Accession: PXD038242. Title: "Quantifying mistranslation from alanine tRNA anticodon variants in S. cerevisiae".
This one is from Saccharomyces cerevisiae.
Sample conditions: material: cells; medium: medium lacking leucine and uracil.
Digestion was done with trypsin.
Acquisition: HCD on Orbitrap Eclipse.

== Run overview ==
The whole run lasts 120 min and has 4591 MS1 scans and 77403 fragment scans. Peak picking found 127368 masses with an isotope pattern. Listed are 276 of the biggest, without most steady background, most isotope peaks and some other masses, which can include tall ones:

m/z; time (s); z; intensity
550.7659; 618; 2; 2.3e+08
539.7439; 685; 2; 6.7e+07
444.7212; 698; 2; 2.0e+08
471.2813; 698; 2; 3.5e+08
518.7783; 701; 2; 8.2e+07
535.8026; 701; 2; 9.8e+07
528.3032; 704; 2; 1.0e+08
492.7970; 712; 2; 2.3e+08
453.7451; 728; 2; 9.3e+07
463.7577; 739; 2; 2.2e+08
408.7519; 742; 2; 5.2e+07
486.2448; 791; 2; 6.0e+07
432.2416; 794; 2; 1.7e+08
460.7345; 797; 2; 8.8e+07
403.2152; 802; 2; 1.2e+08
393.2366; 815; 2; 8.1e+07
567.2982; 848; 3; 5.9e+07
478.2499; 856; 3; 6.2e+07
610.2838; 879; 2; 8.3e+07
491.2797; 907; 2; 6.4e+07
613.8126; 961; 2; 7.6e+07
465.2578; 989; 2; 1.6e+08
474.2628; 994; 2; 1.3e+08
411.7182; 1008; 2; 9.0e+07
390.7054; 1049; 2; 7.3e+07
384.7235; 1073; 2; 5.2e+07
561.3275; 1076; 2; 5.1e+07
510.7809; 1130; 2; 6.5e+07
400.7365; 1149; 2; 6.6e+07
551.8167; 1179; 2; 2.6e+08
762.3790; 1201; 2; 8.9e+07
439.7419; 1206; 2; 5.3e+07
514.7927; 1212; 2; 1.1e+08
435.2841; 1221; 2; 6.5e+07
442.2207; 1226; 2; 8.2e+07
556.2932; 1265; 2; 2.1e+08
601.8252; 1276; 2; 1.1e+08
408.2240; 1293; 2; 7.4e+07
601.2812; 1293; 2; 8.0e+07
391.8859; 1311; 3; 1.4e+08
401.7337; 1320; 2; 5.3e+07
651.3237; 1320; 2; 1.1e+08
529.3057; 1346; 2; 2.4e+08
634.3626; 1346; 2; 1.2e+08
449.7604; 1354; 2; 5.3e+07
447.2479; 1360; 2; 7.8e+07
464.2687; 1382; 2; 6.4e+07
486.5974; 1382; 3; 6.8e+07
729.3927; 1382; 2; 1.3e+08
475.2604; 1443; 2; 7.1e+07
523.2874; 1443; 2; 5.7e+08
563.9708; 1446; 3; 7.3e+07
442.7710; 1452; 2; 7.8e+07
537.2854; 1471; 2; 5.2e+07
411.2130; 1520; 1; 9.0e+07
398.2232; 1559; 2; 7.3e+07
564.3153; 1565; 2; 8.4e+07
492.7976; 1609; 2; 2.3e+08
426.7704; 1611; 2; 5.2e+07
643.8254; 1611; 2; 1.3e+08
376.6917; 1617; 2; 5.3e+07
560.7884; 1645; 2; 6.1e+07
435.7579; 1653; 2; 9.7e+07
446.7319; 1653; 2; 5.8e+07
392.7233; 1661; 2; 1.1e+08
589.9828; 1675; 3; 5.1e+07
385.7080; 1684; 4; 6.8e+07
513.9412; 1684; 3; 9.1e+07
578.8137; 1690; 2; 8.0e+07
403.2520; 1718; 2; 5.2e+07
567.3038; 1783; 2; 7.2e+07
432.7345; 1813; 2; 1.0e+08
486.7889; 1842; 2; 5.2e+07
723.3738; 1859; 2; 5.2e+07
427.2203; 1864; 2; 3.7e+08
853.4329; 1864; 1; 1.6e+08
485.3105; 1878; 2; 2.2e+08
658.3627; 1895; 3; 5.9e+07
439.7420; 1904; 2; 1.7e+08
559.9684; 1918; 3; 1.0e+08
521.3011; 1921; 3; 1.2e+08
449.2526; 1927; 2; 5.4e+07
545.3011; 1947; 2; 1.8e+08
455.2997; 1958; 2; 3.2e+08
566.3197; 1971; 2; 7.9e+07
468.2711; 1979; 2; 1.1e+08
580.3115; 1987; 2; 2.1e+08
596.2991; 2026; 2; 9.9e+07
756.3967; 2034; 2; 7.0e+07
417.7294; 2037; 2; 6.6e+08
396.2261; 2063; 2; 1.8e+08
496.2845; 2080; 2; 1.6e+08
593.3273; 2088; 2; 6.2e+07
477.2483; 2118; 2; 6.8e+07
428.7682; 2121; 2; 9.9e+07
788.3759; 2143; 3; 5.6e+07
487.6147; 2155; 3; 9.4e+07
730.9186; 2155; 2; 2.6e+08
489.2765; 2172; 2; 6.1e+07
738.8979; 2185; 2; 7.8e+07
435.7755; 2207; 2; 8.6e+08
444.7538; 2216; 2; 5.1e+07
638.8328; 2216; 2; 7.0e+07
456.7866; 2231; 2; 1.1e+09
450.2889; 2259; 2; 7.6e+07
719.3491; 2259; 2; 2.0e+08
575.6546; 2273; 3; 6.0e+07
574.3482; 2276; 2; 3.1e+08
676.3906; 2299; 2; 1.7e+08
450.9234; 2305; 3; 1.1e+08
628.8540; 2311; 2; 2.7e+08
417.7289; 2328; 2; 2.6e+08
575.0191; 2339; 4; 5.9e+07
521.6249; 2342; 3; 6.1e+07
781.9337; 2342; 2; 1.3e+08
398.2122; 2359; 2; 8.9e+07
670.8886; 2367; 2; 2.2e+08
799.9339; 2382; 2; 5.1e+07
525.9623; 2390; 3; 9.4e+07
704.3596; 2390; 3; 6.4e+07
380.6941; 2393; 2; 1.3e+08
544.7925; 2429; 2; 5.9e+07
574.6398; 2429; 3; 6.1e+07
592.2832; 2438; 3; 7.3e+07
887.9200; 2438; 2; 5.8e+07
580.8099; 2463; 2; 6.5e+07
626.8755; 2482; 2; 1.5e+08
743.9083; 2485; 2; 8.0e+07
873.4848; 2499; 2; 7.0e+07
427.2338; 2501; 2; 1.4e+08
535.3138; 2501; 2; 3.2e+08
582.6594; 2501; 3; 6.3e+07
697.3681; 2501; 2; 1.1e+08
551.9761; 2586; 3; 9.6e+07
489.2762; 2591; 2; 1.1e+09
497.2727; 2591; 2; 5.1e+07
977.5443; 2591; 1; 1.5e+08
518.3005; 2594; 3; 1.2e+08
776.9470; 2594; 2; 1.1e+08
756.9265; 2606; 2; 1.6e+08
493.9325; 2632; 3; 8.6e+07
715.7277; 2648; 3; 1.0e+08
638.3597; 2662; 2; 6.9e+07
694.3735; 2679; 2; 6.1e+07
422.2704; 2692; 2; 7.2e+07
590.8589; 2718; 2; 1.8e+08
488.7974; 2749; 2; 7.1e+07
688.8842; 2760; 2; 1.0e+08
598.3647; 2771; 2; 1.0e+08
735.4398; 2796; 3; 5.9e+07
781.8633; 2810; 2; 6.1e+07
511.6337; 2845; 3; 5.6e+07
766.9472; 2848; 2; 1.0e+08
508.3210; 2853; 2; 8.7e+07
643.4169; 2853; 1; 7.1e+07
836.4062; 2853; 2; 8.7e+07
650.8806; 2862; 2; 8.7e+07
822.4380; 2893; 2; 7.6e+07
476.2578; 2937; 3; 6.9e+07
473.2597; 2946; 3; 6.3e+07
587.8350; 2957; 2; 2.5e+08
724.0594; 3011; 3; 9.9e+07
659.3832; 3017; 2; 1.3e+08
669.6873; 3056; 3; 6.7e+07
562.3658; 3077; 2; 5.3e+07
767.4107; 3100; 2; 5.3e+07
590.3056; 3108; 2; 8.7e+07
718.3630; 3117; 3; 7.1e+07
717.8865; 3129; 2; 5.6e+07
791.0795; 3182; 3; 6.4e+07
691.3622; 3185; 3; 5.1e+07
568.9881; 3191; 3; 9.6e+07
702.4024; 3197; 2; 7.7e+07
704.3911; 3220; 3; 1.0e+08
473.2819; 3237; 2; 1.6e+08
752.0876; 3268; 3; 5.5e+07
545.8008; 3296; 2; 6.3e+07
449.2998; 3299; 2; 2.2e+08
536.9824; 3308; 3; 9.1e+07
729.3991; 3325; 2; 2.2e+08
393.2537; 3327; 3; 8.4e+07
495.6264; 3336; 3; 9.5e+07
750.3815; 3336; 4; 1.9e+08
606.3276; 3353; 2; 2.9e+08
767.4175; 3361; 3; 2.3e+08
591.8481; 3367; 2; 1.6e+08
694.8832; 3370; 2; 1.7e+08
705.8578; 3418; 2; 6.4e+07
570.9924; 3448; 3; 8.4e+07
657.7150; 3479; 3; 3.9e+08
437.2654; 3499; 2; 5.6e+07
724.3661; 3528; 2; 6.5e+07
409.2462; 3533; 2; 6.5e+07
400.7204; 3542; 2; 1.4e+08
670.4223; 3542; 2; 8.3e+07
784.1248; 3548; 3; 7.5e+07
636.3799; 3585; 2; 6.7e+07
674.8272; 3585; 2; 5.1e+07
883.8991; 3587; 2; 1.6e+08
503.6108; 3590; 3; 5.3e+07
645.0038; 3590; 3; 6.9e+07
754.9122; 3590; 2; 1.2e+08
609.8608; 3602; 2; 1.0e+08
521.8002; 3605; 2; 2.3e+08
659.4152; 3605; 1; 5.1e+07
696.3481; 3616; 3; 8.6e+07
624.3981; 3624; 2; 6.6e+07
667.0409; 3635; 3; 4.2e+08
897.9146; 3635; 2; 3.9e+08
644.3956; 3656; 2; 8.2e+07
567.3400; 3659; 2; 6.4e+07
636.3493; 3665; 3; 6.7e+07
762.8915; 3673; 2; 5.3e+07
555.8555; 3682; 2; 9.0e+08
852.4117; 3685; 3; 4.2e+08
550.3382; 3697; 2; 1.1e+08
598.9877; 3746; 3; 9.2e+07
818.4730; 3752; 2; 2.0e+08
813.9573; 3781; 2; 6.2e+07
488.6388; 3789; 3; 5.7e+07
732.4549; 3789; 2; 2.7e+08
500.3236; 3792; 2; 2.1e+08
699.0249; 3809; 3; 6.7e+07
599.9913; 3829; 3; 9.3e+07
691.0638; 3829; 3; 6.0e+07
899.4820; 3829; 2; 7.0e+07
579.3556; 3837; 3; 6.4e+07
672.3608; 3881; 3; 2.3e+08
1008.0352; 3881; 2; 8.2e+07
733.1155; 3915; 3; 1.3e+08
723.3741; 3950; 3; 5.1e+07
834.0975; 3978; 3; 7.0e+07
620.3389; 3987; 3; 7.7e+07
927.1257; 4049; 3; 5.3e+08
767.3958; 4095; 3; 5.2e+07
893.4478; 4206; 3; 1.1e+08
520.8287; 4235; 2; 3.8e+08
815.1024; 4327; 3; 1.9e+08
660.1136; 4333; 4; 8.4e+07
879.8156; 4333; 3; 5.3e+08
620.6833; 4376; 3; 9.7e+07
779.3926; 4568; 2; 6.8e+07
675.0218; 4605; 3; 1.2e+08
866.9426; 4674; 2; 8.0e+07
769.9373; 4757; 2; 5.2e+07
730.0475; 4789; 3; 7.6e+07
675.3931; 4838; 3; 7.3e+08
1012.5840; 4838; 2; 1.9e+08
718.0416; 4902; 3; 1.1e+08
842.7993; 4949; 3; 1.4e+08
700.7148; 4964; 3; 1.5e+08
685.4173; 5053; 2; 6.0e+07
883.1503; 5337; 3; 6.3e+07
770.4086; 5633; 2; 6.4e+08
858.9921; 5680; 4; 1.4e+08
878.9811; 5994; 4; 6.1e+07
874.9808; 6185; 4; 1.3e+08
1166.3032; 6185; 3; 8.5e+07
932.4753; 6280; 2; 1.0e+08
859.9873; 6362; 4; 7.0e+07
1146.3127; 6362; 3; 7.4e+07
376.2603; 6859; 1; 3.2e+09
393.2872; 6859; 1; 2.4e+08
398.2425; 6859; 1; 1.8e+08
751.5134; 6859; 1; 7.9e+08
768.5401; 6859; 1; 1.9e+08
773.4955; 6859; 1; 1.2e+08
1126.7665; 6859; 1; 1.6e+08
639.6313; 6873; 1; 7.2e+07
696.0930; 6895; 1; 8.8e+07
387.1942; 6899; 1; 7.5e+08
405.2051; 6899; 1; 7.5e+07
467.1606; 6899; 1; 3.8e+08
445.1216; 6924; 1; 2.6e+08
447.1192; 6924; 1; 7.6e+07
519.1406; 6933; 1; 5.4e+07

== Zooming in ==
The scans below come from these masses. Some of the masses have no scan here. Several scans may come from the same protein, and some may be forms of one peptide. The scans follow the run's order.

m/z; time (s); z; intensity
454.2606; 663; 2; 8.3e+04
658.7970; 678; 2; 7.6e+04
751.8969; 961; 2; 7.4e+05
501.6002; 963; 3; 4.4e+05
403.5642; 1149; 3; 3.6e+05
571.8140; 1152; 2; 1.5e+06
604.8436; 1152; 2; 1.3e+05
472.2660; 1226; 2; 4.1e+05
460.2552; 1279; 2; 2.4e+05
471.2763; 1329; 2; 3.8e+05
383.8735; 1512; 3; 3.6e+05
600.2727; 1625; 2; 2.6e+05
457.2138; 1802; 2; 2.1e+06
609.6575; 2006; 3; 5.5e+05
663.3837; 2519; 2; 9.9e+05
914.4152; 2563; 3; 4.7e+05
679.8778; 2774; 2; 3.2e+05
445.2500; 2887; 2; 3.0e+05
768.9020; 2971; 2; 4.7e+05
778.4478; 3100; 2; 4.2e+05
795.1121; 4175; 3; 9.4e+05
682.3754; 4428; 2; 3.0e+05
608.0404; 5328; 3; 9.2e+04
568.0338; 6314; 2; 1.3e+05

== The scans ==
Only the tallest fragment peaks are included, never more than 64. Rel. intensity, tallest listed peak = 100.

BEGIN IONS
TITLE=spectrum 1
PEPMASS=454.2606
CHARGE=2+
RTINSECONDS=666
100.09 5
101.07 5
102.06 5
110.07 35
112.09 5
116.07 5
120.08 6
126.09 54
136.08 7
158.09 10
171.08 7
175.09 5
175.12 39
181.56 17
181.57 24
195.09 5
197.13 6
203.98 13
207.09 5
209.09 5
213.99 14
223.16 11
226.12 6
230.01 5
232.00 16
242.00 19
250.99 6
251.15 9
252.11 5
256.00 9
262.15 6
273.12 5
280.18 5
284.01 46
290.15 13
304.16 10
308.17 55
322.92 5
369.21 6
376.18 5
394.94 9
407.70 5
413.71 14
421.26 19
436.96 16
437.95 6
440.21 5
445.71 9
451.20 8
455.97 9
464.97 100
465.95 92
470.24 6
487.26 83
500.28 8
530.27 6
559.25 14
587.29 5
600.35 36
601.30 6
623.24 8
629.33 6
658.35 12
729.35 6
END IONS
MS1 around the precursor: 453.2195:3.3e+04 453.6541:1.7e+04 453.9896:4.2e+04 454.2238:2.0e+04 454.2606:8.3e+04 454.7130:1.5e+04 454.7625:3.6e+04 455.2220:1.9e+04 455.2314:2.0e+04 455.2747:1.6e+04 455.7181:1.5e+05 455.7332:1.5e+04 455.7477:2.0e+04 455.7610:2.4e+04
ID: K(+42.01)HIPQSR
Est. probability: 80%
Not ruled out: none found
Protein: Vacuolar cation-chloride cotransporter 1 (VHC1, P38329), if the peptide is right
Interpreted peaks:
- 487.26: y4
- 308.17: b2
- 126.09: imm. K(ac)-NH3
- 175.12: y1
- 600.35: y5
- 110.07: imm. H
- 421.26: b3
- 158.09: y1-NH3
- 470.24: y4-NH3
- 369.21: y6²⁺
- 262.15: y2
- 112.09: imm. R-NH3
- 280.18: a2
- 101.07: imm. Q

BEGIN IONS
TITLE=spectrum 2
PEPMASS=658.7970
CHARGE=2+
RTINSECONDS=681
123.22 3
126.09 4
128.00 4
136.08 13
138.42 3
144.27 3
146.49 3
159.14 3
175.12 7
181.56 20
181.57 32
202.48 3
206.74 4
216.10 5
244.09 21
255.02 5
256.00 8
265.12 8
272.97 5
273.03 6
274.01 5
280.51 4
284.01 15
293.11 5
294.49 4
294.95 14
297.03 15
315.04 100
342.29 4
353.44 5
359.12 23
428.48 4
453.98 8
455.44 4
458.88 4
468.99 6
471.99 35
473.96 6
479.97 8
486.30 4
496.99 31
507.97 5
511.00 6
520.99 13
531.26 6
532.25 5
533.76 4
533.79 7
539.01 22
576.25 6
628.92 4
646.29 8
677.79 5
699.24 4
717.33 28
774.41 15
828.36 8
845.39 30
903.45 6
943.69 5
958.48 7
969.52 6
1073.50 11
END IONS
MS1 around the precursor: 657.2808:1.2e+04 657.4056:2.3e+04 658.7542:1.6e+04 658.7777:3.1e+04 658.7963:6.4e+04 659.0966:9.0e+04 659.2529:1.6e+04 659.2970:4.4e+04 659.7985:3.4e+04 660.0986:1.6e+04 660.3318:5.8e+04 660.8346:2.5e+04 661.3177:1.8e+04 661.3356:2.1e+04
ID: NEDIQADNGGQR
Est. probability: 99%
Not ruled out: none found
Protein: Bud site selection protein 4 (BUD4, P47136)
Interpreted peaks:
- 845.39: y8
- 717.33: y7
- 359.12: b3
- 244.09: b2
- 1073.50: y10
- 646.29: y6
- 828.36: y8-NH3
- 175.12: y1
- 958.48: y9
- 531.26: y5
- 216.10: a2

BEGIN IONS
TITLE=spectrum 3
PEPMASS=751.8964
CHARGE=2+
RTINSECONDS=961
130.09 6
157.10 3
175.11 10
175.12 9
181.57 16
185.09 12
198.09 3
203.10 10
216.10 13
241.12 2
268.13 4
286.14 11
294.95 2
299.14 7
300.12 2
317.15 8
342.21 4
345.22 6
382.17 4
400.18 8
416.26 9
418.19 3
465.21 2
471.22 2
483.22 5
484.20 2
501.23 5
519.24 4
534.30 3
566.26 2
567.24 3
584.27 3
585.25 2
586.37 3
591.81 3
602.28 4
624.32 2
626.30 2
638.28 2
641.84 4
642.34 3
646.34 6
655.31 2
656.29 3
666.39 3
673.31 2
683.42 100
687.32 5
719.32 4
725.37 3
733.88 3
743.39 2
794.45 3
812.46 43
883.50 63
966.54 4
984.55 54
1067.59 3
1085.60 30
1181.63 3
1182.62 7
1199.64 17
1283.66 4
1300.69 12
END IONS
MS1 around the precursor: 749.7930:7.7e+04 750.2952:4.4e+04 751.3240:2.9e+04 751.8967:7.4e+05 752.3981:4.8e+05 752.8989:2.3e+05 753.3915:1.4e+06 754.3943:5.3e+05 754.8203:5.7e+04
ID: TTTNTTAEPK(+42.01)AK(+42.01)R
Est. probability: 90%
Not ruled out: none found
Protein: Transcription initiation factor TFIID subunit 14 (TAF14, P35189)
Interpreted peaks:
- 683.42: y5
- 883.50: y7
- 984.55: y8
- 812.46: y6
- 1085.60: y9
- 1199.64: y10
- 216.10: int TN
- 1300.69: y11
- 185.09: b2-H2O
- 286.14: b3-H2O
- 203.10: b2
- 175.11: a2
- 175.12: y1
- 416.26: y3
- 400.18: b4-H2O
- 317.15: int TTN
- 1182.62: y10-NH3
- 299.14: int TTN-H2O
- 345.22: y2
- 501.23: b5-H2O
- 641.84: y11-H2O²⁺
- 519.24: b5
- 602.28: b6-H2O
- 1283.66: y11-NH3
- 966.54: y8-H2O
- 666.39: y5-NH3
- 418.19: b4
- 1181.63: y10-H2O
- 642.34: y11-NH3²⁺
- 1067.59: y9-H2O
- 198.09: int TN-H2O
- 794.45: y6-H2O
- 586.37: y4
- 534.30: y9-H2O²⁺
- 591.81: y10-NH3²⁺
- 673.31: b7-H2O
- 743.39: parent-NH3²⁺

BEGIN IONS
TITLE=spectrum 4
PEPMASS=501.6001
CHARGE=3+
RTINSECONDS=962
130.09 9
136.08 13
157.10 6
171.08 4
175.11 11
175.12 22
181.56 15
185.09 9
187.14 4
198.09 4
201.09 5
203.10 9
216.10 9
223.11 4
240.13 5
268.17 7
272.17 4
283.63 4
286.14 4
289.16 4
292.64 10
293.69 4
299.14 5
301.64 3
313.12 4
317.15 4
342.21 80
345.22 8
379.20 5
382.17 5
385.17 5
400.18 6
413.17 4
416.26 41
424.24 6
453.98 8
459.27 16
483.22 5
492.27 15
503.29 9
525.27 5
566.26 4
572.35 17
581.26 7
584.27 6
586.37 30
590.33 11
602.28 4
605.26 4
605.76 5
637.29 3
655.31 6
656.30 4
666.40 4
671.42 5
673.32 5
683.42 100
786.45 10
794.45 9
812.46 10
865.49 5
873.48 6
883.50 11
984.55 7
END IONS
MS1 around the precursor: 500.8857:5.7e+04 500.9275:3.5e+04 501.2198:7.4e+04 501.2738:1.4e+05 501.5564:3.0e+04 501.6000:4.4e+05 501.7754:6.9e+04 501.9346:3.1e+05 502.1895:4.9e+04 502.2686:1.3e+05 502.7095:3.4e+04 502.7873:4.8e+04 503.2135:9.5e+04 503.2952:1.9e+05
The same neutral mass as scan 3, in a different charge state and at about the same time. The peaks in common include that scan's y1, y2, y3, y4, y5, y6, y7 and y8.
ID: TTTNTTAEPK(+42.01)AK(+42.01)R
Est. probability: 90%
Not ruled out: none found
Protein: Transcription initiation factor TFIID subunit 14 (TAF14, P35189)
Interpreted peaks:
- 683.42: y5
- 342.21: y5²⁺
- 416.26: y3
- 586.37: y4
- 175.12: y1
- 175.11: a2
- 883.50: y7
- 812.46: y6
- 203.10: b2
- 794.45: y6-H2O
- 185.09: b2-H2O
- 216.10: int TN
- 345.22: y2
- 984.55: y8
- 268.17: int PK(+42.01)
- 400.18: b4-H2O
- 299.14: int TTN-H2O
- 201.09: int AE
- 865.49: y7-H2O
- 673.32: b7-H2O
- 602.28: b6-H2O
- 293.69: y4²⁺
- 666.40: y5-NH3
- 317.15: int TTN
- 286.14: b3-H2O
- 198.09: int TN-H2O

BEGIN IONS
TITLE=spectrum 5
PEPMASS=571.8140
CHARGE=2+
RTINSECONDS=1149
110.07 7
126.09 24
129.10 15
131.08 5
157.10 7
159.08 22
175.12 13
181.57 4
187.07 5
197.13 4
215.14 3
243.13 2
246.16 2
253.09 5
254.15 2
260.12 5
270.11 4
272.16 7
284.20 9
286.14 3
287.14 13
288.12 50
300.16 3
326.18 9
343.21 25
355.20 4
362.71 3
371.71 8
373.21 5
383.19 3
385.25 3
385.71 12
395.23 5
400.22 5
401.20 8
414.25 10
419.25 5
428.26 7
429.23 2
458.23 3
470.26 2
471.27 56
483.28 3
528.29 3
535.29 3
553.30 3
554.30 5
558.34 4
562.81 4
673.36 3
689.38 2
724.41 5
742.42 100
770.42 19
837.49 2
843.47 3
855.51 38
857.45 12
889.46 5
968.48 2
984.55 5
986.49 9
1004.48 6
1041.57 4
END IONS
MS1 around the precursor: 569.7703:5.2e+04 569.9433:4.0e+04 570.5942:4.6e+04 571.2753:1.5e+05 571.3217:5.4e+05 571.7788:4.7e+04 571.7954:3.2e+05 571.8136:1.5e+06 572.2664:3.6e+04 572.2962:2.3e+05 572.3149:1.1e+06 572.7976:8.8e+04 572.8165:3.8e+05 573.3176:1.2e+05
ID: unidentified

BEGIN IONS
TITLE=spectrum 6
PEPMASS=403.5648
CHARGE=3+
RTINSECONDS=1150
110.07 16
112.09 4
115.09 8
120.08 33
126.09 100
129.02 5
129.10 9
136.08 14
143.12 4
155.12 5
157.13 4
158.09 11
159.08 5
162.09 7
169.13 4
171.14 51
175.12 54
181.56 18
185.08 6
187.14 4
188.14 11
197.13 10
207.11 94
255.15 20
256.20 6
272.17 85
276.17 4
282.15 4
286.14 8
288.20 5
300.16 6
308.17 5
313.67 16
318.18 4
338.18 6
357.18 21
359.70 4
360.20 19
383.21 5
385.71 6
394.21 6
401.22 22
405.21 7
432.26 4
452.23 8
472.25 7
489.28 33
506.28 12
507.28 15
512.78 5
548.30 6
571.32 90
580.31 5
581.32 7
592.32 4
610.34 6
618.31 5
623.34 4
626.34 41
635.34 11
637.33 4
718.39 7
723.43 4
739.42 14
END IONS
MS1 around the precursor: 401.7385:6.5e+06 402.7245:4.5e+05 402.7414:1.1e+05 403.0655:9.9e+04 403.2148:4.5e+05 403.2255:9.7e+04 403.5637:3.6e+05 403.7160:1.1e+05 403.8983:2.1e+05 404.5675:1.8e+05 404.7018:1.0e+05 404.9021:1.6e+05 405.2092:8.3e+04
ID: IADK(+42.01)IHGSK(+42.01)R
Est. probability: 90%
Not ruled out: none found
Protein: Bud site selection protein 4 (BUD4, P47136)
Interpreted peaks:
- 126.09: imm. K(ac)-NH3
- 175.12: y1
- 626.34: y5
- 489.28: y4
- 357.18: int ADK(+42.01)
- 110.07: imm. H
- 313.67: y5²⁺
- 739.42: y6
- 158.09: y1-NH3
- 452.23: int HGSK(+42.01)
- 472.25: y4-NH3
- 548.30: y9²⁺
- 300.16: b3
- 308.17: int IHG
- 512.78: y8²⁺
- 282.15: b3-H2O
- 112.09: imm. R-NH3
- 157.13: a2
- 143.12: imm. K(ac)
- 432.26: y3

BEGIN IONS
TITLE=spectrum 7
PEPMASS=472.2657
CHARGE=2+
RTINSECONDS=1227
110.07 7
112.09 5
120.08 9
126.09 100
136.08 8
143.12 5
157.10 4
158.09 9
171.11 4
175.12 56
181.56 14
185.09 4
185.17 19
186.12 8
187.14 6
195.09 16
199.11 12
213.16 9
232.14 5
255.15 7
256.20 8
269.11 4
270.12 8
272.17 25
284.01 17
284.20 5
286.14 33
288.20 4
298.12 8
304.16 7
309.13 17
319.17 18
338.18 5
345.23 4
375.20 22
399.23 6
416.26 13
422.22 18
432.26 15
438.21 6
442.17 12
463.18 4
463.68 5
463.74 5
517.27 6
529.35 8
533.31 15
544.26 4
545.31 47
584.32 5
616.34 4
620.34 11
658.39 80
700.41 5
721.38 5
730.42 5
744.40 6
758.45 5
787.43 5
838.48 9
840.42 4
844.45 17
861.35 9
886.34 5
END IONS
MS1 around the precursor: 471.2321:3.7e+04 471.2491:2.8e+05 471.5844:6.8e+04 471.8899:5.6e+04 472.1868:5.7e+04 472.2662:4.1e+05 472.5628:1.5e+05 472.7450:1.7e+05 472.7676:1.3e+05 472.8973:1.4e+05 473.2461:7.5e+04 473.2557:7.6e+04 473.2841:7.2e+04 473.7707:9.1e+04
ID: VGEEIAK(+42.01)R
Est. probability: 99%
Not ruled out: none found
Protein: Restriction of telomere capping protein 4 (RTC4, P53850)
Interpreted peaks:
- 126.09: imm. K(ac)-NH3
- 658.39: y5
- 175.12: y1
- 286.14: b3
- 844.45: y7
- 416.26: y3
- 158.09: y1-NH3
- 529.35: y4
- 112.09: imm. R-NH3
- 143.12: imm. K(ac)
- 787.43: y6
- 345.23: y2
- 157.10: b2

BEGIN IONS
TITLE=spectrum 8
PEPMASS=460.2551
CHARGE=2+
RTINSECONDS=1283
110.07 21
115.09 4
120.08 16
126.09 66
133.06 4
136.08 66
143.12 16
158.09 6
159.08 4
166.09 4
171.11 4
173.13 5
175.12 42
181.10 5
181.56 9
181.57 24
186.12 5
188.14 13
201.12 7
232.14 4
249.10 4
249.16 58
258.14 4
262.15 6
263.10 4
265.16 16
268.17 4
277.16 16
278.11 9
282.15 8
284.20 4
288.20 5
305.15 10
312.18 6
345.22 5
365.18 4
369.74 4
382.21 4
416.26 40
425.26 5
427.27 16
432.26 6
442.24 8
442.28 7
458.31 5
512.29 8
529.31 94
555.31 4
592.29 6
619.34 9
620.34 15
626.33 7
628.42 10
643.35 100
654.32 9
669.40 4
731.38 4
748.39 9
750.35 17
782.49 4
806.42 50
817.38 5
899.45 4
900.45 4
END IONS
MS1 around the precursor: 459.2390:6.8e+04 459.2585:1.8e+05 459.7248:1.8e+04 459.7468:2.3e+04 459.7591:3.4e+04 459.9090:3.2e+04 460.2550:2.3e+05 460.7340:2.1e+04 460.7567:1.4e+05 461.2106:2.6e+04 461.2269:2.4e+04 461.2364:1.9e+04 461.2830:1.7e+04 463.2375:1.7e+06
ID: IYNPK(+42.01)SR
Est. probability: 99%
Not ruled out: none found
Protein: Bud site selection protein 4 (BUD4, P47136)
Interpreted peaks:
- 643.35: y5
- 529.31: y4
- 136.08: imm. Y
- 126.09: imm. K(ac)-NH3
- 249.16: a2
- 806.42: y6
- 175.12: y1
- 265.16: y4²⁺
- 277.16: b2
- 143.12: imm. K(ac)
- 278.11: int YN
- 512.29: y4-NH3
- 626.33: y5-NH3
- 432.26: y3
- 158.09: y1-NH3
- 262.15: y2
- 382.21: int NPK(+42.01)
- 268.17: int PK(+42.01)
- 258.14: int K(+42.01)S

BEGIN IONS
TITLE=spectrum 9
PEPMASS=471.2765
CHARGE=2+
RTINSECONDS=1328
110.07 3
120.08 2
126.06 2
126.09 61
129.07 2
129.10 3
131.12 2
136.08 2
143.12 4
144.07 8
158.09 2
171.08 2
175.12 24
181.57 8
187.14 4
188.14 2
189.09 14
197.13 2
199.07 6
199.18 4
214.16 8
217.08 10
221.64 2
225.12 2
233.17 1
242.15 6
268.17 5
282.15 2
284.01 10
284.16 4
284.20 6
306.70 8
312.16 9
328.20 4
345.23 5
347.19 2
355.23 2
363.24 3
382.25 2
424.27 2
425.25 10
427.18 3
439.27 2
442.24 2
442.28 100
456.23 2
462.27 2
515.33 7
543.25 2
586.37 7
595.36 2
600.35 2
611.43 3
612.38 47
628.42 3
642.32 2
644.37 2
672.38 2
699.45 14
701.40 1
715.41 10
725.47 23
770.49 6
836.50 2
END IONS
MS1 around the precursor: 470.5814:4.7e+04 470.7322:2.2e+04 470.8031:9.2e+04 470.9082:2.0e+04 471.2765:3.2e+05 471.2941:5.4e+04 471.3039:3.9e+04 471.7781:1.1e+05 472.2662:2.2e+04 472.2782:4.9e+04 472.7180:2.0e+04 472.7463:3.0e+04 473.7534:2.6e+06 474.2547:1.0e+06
ID: DTLK(+42.01)PK(+42.01)R
Est. probability: 90%
Not ruled out: none found
Protein: Vacuolar cation-chloride cotransporter 1 (VHC1, P38329)
Interpreted peaks:
- 442.28: y3
- 126.09: imm. K(ac)-NH3
- 612.38: y4
- 175.12: y1
- 725.47: y5
- 189.09: a2
- 425.25: y3-NH3
- 217.08: b2
- 312.16: b3-H2O
- 306.70: y4²⁺
- 199.07: b2-H2O
- 284.20: int LK(+42.01)
- 345.23: y2
- 268.17: int K(+42.01)P
- 143.12: imm. K(ac)
- 328.20: y2-NH3
- 363.24: y5²⁺
- 424.27: y3-H2O
- 595.36: y4-NH3
- 158.09: y1-NH3
- 462.27: parent-H2O²⁺

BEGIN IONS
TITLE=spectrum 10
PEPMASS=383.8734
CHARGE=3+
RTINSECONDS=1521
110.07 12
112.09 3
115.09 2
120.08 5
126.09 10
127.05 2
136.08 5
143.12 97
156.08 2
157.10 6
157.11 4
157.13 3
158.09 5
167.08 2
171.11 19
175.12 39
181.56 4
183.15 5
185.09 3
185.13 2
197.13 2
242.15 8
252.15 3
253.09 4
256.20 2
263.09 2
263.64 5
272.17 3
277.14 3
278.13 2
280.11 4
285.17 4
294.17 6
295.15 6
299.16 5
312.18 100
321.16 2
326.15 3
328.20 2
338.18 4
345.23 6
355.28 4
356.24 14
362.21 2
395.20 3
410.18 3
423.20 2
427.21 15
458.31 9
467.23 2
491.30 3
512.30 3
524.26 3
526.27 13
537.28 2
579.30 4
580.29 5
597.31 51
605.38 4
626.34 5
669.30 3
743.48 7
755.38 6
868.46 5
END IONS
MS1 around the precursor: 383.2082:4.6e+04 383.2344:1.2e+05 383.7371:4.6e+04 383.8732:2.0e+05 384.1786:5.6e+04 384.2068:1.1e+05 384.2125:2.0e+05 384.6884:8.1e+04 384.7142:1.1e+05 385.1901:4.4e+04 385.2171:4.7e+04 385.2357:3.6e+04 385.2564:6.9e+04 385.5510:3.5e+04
ID: PSPLENSLHR
Est. probability: 99%
Not ruled out: none found
Protein: High osmolarity signaling protein SHO1 (SHO1, P40073)
Interpreted peaks:
- 312.18: y2
- 175.12: y1
- 110.07: imm. H
- 157.10: a2
- 295.15: y2-NH3
- 755.38: y6
- 294.17: y2-H2O
- 158.09: y1-NH3
- 868.46: y7
- 626.34: y5
- 338.18: int SLH
- 157.11: y1-H2O
- 185.09: b2
- 512.30: y4
- 112.09: imm. R-NH3
- 167.08: b2-H2O

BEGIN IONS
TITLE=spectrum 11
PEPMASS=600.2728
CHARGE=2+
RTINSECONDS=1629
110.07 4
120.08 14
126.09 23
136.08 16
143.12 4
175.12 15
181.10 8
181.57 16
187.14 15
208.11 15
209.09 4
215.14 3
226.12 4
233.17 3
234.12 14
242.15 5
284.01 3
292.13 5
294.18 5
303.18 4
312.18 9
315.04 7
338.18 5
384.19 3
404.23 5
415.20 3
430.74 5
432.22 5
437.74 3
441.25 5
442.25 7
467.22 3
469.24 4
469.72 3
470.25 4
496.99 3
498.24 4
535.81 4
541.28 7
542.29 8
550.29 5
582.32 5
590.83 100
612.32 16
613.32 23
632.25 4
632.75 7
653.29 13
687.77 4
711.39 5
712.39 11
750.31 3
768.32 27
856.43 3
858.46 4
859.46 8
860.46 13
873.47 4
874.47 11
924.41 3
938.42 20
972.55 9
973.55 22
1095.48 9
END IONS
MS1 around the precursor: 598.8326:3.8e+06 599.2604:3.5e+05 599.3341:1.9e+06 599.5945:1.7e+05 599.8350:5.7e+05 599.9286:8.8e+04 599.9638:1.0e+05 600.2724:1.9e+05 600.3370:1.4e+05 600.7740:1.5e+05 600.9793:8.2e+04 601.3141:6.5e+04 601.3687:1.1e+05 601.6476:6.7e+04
ID: NFK(+42.01)DGEEYR
Est. probability: 99%
Not ruled out: none found
Protein: Bud site selection protein 4 (BUD4, P47136)
Interpreted peaks:
- 768.32: y6
- 126.09: imm. K(ac)-NH3
- 938.42: y7
- 136.08: imm. Y
- 175.12: y1
- 120.08: imm. F
- 234.12: a2
- 653.29: y5
- 404.23: a3
- 338.18: y2
- 432.22: b3
- 143.12: imm. K(ac)
- 469.72: y7²⁺
- 750.31: y6-H2O
- 415.20: b3-NH3
- 467.22: y3

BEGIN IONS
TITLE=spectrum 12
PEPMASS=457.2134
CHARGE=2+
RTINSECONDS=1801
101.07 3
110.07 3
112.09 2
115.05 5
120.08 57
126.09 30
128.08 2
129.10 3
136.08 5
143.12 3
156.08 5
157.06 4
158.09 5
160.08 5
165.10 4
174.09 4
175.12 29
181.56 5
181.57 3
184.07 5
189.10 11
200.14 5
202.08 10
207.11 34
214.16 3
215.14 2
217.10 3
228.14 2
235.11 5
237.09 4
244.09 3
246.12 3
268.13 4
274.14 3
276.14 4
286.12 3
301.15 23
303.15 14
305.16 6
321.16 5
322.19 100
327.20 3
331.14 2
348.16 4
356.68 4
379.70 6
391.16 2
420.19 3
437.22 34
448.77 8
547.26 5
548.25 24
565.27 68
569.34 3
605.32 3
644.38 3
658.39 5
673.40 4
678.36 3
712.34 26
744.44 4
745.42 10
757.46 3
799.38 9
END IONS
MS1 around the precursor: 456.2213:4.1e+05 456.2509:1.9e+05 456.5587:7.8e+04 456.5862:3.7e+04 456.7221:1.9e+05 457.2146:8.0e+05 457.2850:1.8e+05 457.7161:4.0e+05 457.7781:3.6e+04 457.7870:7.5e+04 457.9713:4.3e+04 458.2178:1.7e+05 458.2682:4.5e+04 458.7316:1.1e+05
ID: GGSFQDFR
Est. probability: 99%
Not ruled out: none found
Protein: Autophagy-related protein 27 (ATG27, P46989)
Interpreted peaks:
- 322.19: y2
- 565.27: y4
- 120.08: imm. F
- 207.11: int SF-CO
- 437.22: y3
- 175.12: y1
- 712.34: y5
- 548.25: y4-NH3
- 202.08: b3
- 799.38: y6
- 305.16: y2-NH3
- 184.07: b3-H2O
- 235.11: int SF
- 158.09: y1-NH3
- 115.05: b2
- 547.26: y4-H2O
- 348.16: y5-NH3²⁺
- 356.68: y5²⁺
- 174.09: a3
- 276.14: int FQ
- 217.10: int SF-H2O
- 244.09: int QD
- 420.19: y3-NH3
- 274.14: y4-H2O²⁺
- 101.07: imm. Q
- 391.16: int FQD
- 112.09: imm. R-NH3
- 331.14: b4-H2O

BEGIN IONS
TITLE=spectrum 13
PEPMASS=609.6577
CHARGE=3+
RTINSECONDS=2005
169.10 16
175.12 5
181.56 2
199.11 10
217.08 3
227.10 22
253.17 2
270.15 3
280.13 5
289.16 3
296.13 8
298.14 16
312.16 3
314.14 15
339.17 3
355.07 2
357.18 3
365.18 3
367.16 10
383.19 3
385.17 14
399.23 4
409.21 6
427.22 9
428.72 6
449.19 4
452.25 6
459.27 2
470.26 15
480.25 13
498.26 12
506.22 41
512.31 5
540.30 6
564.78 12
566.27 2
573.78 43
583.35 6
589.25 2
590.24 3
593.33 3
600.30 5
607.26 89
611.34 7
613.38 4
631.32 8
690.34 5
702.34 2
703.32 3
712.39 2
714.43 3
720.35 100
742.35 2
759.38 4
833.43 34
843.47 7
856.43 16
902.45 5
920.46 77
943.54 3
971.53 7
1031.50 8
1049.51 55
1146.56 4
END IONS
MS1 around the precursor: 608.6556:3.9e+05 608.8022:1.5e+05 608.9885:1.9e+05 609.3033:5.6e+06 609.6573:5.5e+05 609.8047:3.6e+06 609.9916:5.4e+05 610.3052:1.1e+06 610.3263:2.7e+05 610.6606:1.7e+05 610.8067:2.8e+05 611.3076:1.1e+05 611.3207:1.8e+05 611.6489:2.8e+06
ID: LRPFVTEQPQGDK(+42.01)NR
Est. probability: 90%
Not ruled out: none found
Protein: Autophagy-related protein 40 (ATG40, Q99325)
Interpreted peaks:
- 856.43: y7
- 631.32: y5
- 971.53: b8
- 843.47: b7
- 428.72: y7²⁺
- 175.12: y1
- 613.38: b5
- 759.38: y6
- 289.16: y2
- 714.43: b6
- 943.54: a8
- 459.27: y3
- 253.17: b2-NH3
- 742.35: y6-NH3

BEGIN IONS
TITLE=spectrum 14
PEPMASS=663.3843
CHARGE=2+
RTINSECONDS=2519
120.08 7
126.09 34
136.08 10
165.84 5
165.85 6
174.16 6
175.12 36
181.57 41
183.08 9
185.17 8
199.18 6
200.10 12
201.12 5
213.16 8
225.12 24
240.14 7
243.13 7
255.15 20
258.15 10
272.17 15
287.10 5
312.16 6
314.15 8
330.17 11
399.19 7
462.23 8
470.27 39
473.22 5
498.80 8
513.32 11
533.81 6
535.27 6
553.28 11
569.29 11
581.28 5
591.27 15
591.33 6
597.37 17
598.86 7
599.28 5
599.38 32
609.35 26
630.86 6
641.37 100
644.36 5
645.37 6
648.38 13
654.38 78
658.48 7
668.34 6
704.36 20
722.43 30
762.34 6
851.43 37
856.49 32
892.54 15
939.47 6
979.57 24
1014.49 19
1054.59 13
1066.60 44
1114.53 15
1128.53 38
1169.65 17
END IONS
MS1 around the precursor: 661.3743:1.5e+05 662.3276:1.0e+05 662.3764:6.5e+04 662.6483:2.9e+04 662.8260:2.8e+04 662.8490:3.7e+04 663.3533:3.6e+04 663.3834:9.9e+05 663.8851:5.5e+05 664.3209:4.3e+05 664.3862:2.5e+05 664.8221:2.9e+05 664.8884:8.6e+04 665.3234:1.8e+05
ID: (+42.01)-SISSK(+42.01)IRPTPR
Est. probability: 95%
Not ruled out: none found
Protein: High osmolarity signaling protein SHO1 (SHO1, P40073)
Interpreted peaks:
- 654.38: parent-H2O²⁺
- 1066.60: y9-NH3
- 470.27: y4
- 175.12: y1
- 126.09: imm. K(ac)-NH3
- 856.49: b7
- 722.43: y6-NH3
- 609.35: y5-NH3
- 979.57: y8-NH3
- 225.12: b2-H2O
- 255.15: y2-NH3
- 272.17: y2
- 892.54: y7-NH3
- 1054.59: b9
- 569.29: b5-H2O
- 330.17: b3
- 258.15: int SK(+42.01)
- 498.80: y8²⁺
- 598.86: y10²⁺
- 399.19: b4-H2O
- 240.14: int SK(+42.01)-H2O
- 243.13: b2
- 533.81: y9-NH3²⁺
- 312.16: b3-H2O
- 201.12: int IS

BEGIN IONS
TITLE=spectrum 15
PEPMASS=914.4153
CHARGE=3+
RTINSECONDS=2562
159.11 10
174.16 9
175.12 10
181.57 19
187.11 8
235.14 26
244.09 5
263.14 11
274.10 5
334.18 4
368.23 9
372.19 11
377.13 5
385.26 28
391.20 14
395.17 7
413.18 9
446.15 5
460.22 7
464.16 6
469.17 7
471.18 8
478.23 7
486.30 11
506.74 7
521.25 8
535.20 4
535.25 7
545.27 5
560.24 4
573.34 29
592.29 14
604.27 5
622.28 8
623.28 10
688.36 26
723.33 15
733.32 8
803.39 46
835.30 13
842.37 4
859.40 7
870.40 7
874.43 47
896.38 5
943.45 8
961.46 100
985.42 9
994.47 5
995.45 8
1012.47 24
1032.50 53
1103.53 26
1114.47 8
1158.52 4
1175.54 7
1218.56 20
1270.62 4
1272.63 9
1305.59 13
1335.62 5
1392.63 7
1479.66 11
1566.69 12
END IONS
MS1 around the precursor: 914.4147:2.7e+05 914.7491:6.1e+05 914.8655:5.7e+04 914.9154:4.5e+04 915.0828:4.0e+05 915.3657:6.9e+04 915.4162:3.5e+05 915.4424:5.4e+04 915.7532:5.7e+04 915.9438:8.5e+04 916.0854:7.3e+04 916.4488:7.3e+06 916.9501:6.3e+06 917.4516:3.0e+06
ID: YVQSYSNK(+42.01)YSSSSDAASADDSTPLR
Est. probability: 99%
Not ruled out: none found
Protein: Alpha-1,2-mannosyltransferase MNN2 (MNN2, P38069)
Interpreted peaks:
- 961.46: y9
- 1032.50: y10
- 874.43: y8
- 803.39: y7
- 573.34: y5
- 385.26: y3
- 1103.53: y11
- 235.14: a2
- 688.36: y6
- 1012.47: b8
- 1218.56: y12
- 391.20: b3
- 1305.59: y13
- 1566.69: y16
- 1479.66: y15
- 263.14: b2
- 372.19: int SNK(+42.01)
- 486.30: y4
- 623.28: b5-H2O
- 175.12: y1
- 368.23: y3-NH3
- 995.45: b8-NH3
- 943.45: y9-H2O
- 1175.54: b9
- 460.22: b4-H2O
- 535.25: int YSNK(+42.01)
- 478.23: b4
- 506.74: b8²⁺
- 1392.63: y14
- 377.13: int SSSD
- 274.10: int SDA
- 994.47: b8-H2O
- 1158.52: b9-NH3
- 334.18: int K(+42.01)Y
- 842.37: b7

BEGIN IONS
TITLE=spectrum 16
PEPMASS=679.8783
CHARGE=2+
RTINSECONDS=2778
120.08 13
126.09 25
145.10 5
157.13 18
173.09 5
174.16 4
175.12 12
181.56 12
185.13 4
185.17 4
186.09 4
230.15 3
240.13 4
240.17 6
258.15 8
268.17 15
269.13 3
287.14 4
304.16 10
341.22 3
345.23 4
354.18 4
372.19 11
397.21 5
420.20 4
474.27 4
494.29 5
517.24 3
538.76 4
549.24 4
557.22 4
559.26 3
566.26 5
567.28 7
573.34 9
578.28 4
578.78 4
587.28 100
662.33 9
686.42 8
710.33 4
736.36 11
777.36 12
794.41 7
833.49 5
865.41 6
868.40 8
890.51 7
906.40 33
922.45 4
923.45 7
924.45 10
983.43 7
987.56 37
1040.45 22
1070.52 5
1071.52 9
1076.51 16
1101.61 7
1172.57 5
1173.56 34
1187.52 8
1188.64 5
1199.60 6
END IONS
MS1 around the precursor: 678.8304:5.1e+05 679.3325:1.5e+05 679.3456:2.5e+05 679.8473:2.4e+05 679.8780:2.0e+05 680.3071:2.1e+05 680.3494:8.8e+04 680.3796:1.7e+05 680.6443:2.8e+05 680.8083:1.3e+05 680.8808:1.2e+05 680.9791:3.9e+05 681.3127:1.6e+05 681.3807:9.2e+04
ID: K(+42.01)SNPGFIVEK(+42.01)R
Est. probability: 90%
Not ruled out: none found
Protein: Large ribosomal subunit protein uL30m (MRPL33, P20084)
Interpreted peaks:
- 987.56: y8
- 126.09: imm. K(ac)-NH3
- 120.08: imm. F
- 175.12: y1
- 372.19: b3
- 573.34: y4
- 258.15: b2
- 686.42: y5
- 1101.61: y9
- 890.51: y7
- 494.29: y8²⁺
- 1188.64: y10
- 833.49: y6
- 354.18: b3-H2O
- 240.13: b2-H2O
- 345.23: y2
- 474.27: y3
- 269.13: int NPG
- 230.15: a2

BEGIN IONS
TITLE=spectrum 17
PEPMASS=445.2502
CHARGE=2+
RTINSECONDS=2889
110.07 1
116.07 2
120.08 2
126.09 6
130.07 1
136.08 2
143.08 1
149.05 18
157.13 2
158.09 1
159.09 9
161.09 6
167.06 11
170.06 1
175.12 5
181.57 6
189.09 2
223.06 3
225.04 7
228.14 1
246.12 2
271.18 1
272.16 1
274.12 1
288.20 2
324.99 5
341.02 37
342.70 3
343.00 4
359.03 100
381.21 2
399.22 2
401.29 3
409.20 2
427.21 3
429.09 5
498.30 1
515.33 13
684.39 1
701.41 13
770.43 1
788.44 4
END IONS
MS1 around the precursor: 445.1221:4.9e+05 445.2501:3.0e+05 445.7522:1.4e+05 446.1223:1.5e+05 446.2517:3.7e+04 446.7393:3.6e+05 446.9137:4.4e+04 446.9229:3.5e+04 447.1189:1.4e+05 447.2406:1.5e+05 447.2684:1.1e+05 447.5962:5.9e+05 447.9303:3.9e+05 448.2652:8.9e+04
ID: TSWNLIR
Est. probability: 99%
Not ruled out: none found
Protein: Vacuolar cation-chloride cotransporter 1 (VHC1, P38329)
Interpreted peaks:
- 701.41: y5
- 515.33: y4
- 159.09: imm. W
- 161.09: a2
- 175.12: y1
- 788.44: y6
- 401.29: y3
- 342.70: y5-NH3²⁺
- 189.09: b2
- 288.20: y2
- 498.30: y4-NH3
- 684.39: y5-NH3
- 158.09: y1-NH3
- 271.18: y2-NH3
- 770.43: y6-H2O

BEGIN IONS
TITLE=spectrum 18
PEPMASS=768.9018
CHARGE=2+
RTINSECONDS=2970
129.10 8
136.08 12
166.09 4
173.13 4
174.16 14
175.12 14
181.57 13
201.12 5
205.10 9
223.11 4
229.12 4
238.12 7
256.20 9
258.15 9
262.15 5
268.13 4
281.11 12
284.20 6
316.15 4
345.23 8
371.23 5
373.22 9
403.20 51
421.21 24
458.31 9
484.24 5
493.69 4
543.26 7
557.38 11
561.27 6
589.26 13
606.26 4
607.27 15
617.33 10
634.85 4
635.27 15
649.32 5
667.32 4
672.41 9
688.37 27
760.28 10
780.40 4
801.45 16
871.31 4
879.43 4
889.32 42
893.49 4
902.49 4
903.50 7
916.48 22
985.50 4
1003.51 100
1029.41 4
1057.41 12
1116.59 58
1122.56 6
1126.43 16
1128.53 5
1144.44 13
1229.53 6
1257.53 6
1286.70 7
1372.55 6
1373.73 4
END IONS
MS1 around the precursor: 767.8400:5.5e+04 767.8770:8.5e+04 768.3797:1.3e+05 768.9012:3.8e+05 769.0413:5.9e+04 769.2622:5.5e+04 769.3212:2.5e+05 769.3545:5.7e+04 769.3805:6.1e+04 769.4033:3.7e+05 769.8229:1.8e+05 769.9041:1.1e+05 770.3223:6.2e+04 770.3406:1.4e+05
ID: YSK(+42.01)LSDEDVLK(+42.01)R
Est. probability: 90%
Not ruled out: none found
Protein: Replication factor C subunit 4 (RFC4, P40339)
Interpreted peaks:
- 1003.51: y8
- 1116.59: y9
- 403.20: b3-H2O
- 421.21: b3
- 916.48: y7
- 801.45: y6
- 175.12: y1
- 136.08: imm. Y
- 557.38: y4
- 672.41: y5
- 256.20: int K(+42.01)L-CO
- 258.15: int SK(+42.01)
- 458.31: y3
- 345.23: y2
- 1286.70: y10
- 284.20: int K(+42.01)L
- 201.12: int LS
- 371.23: int SK(+42.01)L
- 223.11: a2
- 1373.73: y11
- 316.15: int LSD
- 173.13: int LS-CO
- 985.50: y8-H2O
- 634.85: y10-H2O²⁺

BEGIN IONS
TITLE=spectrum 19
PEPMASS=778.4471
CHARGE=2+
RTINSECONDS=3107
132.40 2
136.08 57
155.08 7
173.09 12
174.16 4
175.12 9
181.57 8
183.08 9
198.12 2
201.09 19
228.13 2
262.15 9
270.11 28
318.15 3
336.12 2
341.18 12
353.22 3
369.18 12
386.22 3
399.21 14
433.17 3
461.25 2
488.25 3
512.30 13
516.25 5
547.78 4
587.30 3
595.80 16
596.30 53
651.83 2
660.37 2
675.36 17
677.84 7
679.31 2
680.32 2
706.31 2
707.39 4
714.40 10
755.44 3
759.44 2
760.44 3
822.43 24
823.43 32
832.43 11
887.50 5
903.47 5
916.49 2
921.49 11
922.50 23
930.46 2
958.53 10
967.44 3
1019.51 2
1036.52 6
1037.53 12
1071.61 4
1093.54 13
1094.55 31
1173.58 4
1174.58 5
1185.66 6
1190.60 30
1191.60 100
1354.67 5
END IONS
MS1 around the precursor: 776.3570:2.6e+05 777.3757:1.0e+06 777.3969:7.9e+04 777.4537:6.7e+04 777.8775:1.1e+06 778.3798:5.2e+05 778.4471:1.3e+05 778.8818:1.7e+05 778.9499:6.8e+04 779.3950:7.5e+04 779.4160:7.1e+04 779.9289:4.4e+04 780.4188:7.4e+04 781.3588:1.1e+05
ID: VTK(+42.01)NLAQVK(+42.01)ESVR
Est. probability: 30%
Not ruled out: none found
Protein: Replication factor C subunit 4 (RFC4, P40339), if the peptide is right
Interpreted peaks:
- 958.53: y8
- 175.12: y1
- 1185.66: y10
- 887.50: y7
- 1071.61: y9
- 353.22: b3-H2O
- 759.44: y6
- 660.37: y5

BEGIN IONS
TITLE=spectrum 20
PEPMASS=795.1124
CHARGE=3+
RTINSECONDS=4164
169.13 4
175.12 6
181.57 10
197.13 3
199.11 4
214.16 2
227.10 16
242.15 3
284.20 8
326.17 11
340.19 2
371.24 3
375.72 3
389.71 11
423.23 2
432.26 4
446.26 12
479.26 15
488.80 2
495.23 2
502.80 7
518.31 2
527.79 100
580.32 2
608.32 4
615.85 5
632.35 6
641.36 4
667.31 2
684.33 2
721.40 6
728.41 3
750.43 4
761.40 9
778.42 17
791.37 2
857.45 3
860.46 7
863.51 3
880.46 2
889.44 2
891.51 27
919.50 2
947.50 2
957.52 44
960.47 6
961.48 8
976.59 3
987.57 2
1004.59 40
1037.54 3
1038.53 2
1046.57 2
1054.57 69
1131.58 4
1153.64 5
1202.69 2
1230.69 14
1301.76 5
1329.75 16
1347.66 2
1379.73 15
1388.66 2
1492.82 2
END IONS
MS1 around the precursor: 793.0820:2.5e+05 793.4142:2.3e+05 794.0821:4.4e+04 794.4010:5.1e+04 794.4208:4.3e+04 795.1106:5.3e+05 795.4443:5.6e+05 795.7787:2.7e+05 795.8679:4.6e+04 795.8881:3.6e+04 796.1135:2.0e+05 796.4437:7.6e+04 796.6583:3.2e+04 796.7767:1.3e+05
ID: IK(+42.01)TQQHILPEVPPVENFPVR
Est. probability: 85%
Not ruled out: (+42.01)-IKTQQHILPEVPPVENFPVR, 15%
The peaks do not settle the modification site.
Protein: Transcription initiation factor TFIID subunit 14 (TAF14, P35189)
Interpreted peaks under the best match:
- 527.79: y9²⁺
- 1054.57: y9
- 957.52: y8
- 1004.59: b8
- 891.51: b7
- 778.42: b6
- 227.10: int PE
- 1329.75: b11
- 1379.73: y12
- 479.26: y8²⁺
- 1230.69: b10
- 446.26: b7²⁺
- 389.71: b6²⁺
- 326.17: int PEV
- 761.40: y6
- 284.20: b2
- 860.46: y7
- 502.80: b8²⁺
- 632.35: y5
- 175.12: y1
- 1153.64: y10
- 1301.76: a11
- 615.85: b10²⁺
- 199.11: int PE-CO
- 169.13: int VP-CO
- 641.36: b5
- 750.43: a6
- 1037.54: y9-NH3
- 197.13: int VP
- 863.51: a7
- 371.24: y3
- 976.59: a8
- 423.23: int PEVP
- 495.23: int TQQH
- 1492.82: y13
- 684.33: int PPVENF
- 340.19: int LPE
- 1202.69: a10
- 987.57: b8-NH3
- 518.31: y4
- 1046.57: b18-H2O²⁺

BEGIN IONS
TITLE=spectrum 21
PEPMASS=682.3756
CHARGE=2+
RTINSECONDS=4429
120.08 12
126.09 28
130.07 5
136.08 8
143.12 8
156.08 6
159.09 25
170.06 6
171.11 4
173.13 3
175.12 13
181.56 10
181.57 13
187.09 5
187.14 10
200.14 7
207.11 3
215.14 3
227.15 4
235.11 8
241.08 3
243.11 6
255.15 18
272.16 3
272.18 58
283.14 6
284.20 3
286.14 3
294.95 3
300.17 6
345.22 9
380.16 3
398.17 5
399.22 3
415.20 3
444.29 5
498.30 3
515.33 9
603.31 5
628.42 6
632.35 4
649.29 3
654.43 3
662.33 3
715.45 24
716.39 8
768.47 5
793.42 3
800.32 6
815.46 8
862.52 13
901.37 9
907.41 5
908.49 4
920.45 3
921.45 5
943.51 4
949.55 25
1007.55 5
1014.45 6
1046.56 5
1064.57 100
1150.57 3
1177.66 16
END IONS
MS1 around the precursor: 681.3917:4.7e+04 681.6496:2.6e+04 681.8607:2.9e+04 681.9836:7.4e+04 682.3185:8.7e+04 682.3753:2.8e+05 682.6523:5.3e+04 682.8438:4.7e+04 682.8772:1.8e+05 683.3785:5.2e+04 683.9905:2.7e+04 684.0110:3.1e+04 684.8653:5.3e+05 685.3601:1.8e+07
ID: WIDSFSIK(+42.01)GIR
Est. probability: 99%
Not ruled out: none found
Protein: High osmolarity signaling protein SHO1 (SHO1, P40073)
Interpreted peaks:
- 1064.57: y9
- 272.18: a2
- 126.09: imm. K(ac)-NH3
- 159.09: imm. W
- 949.55: y8
- 715.45: y6
- 1177.66: y10
- 862.52: y7
- 175.12: y1
- 120.08: imm. F
- 345.22: y3
- 515.33: y4
- 143.12: imm. K(ac)
- 235.11: int SF
- 628.42: y5
- 300.17: b2
- 1046.56: y9-H2O
- 171.11: int GI
- 284.20: int IK(+42.01)
- 207.11: int SF-CO
- 498.30: y4-NH3
- 415.20: b3
- 649.29: b5

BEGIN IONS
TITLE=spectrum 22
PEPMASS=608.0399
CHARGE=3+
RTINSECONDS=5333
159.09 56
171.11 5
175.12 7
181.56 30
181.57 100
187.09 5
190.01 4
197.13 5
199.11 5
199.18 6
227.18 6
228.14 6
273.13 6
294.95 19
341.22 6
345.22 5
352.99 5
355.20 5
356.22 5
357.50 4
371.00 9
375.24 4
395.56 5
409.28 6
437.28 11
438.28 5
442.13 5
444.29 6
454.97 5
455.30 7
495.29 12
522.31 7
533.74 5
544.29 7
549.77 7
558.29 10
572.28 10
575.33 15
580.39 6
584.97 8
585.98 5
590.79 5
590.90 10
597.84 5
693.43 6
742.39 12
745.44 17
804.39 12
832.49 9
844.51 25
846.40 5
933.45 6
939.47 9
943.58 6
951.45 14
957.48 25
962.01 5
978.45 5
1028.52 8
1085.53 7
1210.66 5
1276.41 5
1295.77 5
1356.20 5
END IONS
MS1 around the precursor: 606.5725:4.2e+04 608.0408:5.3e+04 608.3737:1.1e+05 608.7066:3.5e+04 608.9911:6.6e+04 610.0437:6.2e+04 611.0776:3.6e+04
ID: no reliable match

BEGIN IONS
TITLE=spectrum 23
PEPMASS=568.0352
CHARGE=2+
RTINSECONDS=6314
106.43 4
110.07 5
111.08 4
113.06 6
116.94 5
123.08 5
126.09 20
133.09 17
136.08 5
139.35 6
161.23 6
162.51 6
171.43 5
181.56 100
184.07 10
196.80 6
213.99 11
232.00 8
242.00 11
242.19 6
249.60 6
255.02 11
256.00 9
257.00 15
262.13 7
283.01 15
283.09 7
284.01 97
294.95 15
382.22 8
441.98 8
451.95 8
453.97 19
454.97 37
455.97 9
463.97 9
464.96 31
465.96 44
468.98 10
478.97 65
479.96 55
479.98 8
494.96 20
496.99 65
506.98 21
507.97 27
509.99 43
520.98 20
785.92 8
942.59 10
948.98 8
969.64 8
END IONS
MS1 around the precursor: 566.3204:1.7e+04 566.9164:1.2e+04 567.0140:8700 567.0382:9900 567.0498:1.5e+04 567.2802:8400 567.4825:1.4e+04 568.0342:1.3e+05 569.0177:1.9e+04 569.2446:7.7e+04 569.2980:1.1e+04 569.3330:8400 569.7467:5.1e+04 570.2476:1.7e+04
ID: unidentified

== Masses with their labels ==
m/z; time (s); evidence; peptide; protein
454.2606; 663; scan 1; K(+42.01)HIPQSR (uncertain); VHC1, if the peptide is right
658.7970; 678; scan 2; NEDIQADNGGQR; BUD4
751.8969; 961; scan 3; TTTNTTAEPK(+42.01)AK(+42.01)R; TAF14
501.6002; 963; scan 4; TTTNTTAEPK(+42.01)AK(+42.01)R; TAF14
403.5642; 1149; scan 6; IADK(+42.01)IHGSK(+42.01)R; BUD4
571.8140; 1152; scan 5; unknown; -
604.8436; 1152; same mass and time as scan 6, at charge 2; IADK(+42.01)IHGSK(+42.01)R; BUD4
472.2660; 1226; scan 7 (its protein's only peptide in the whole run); VGEEIAK(+42.01)R; RTC4 (rests on one peptide)
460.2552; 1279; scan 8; IYNPK(+42.01)SR; BUD4
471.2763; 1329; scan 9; DTLK(+42.01)PK(+42.01)R; VHC1
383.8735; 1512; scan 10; PSPLENSLHR; SHO1
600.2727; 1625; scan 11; NFK(+42.01)DGEEYR; BUD4
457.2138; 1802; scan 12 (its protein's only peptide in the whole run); GGSFQDFR; ATG27 (rests on one peptide)
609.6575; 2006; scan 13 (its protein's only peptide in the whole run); LRPFVTEQPQGDK(+42.01)NR; ATG40 (rests on one peptide)
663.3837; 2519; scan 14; (+42.01)-SISSK(+42.01)IRPTPR; SHO1
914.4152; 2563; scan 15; YVQSYSNK(+42.01)YSSSSDAASADDSTPLR; MNN2
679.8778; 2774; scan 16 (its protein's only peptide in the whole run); K(+42.01)SNPGFIVEK(+42.01)R; MRPL33 (rests on one peptide)
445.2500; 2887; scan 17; TSWNLIR; VHC1
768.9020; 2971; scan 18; YSK(+42.01)LSDEDVLK(+42.01)R; RFC4
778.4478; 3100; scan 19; VTK(+42.01)NLAQVK(+42.01)ESVR (only a guess); RFC4, if the peptide is right
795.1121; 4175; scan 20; IK(+42.01)TQQHILPEVPPVENFPVR (site uncertain); TAF14
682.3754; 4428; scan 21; WIDSFSIK(+42.01)GIR; SHO1
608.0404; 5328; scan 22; unknown; -
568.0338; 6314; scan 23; unknown; -

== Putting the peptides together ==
- Scans 2, 6, 8 and 11: 4 peptides of Bud site selection protein 4 (BUD4, P47136). These scans cover residues 479-487, 687-693, 1243-1252 and 1357-1368 of its 1447 residues.
- Scans 3, 4 and 20: 2 peptides of Transcription initiation factor TFIID subunit 14 (TAF14, P35189). These scans cover residues 11-30 and 152-164 of its 244 residues.
- Scans 9 and 17: 2 peptides of Vacuolar cation-chloride cotransporter 1 (VHC1, P38329). These scans cover residues 551-557 and 861-867 of its 1120 residues. Scan 1 may belong here too.
- Scans 10, 14 and 21: 3 peptides of High osmolarity signaling protein SHO1 (SHO1, P40073). These scans cover residues 2-12 and 154-174 of its 367 residues.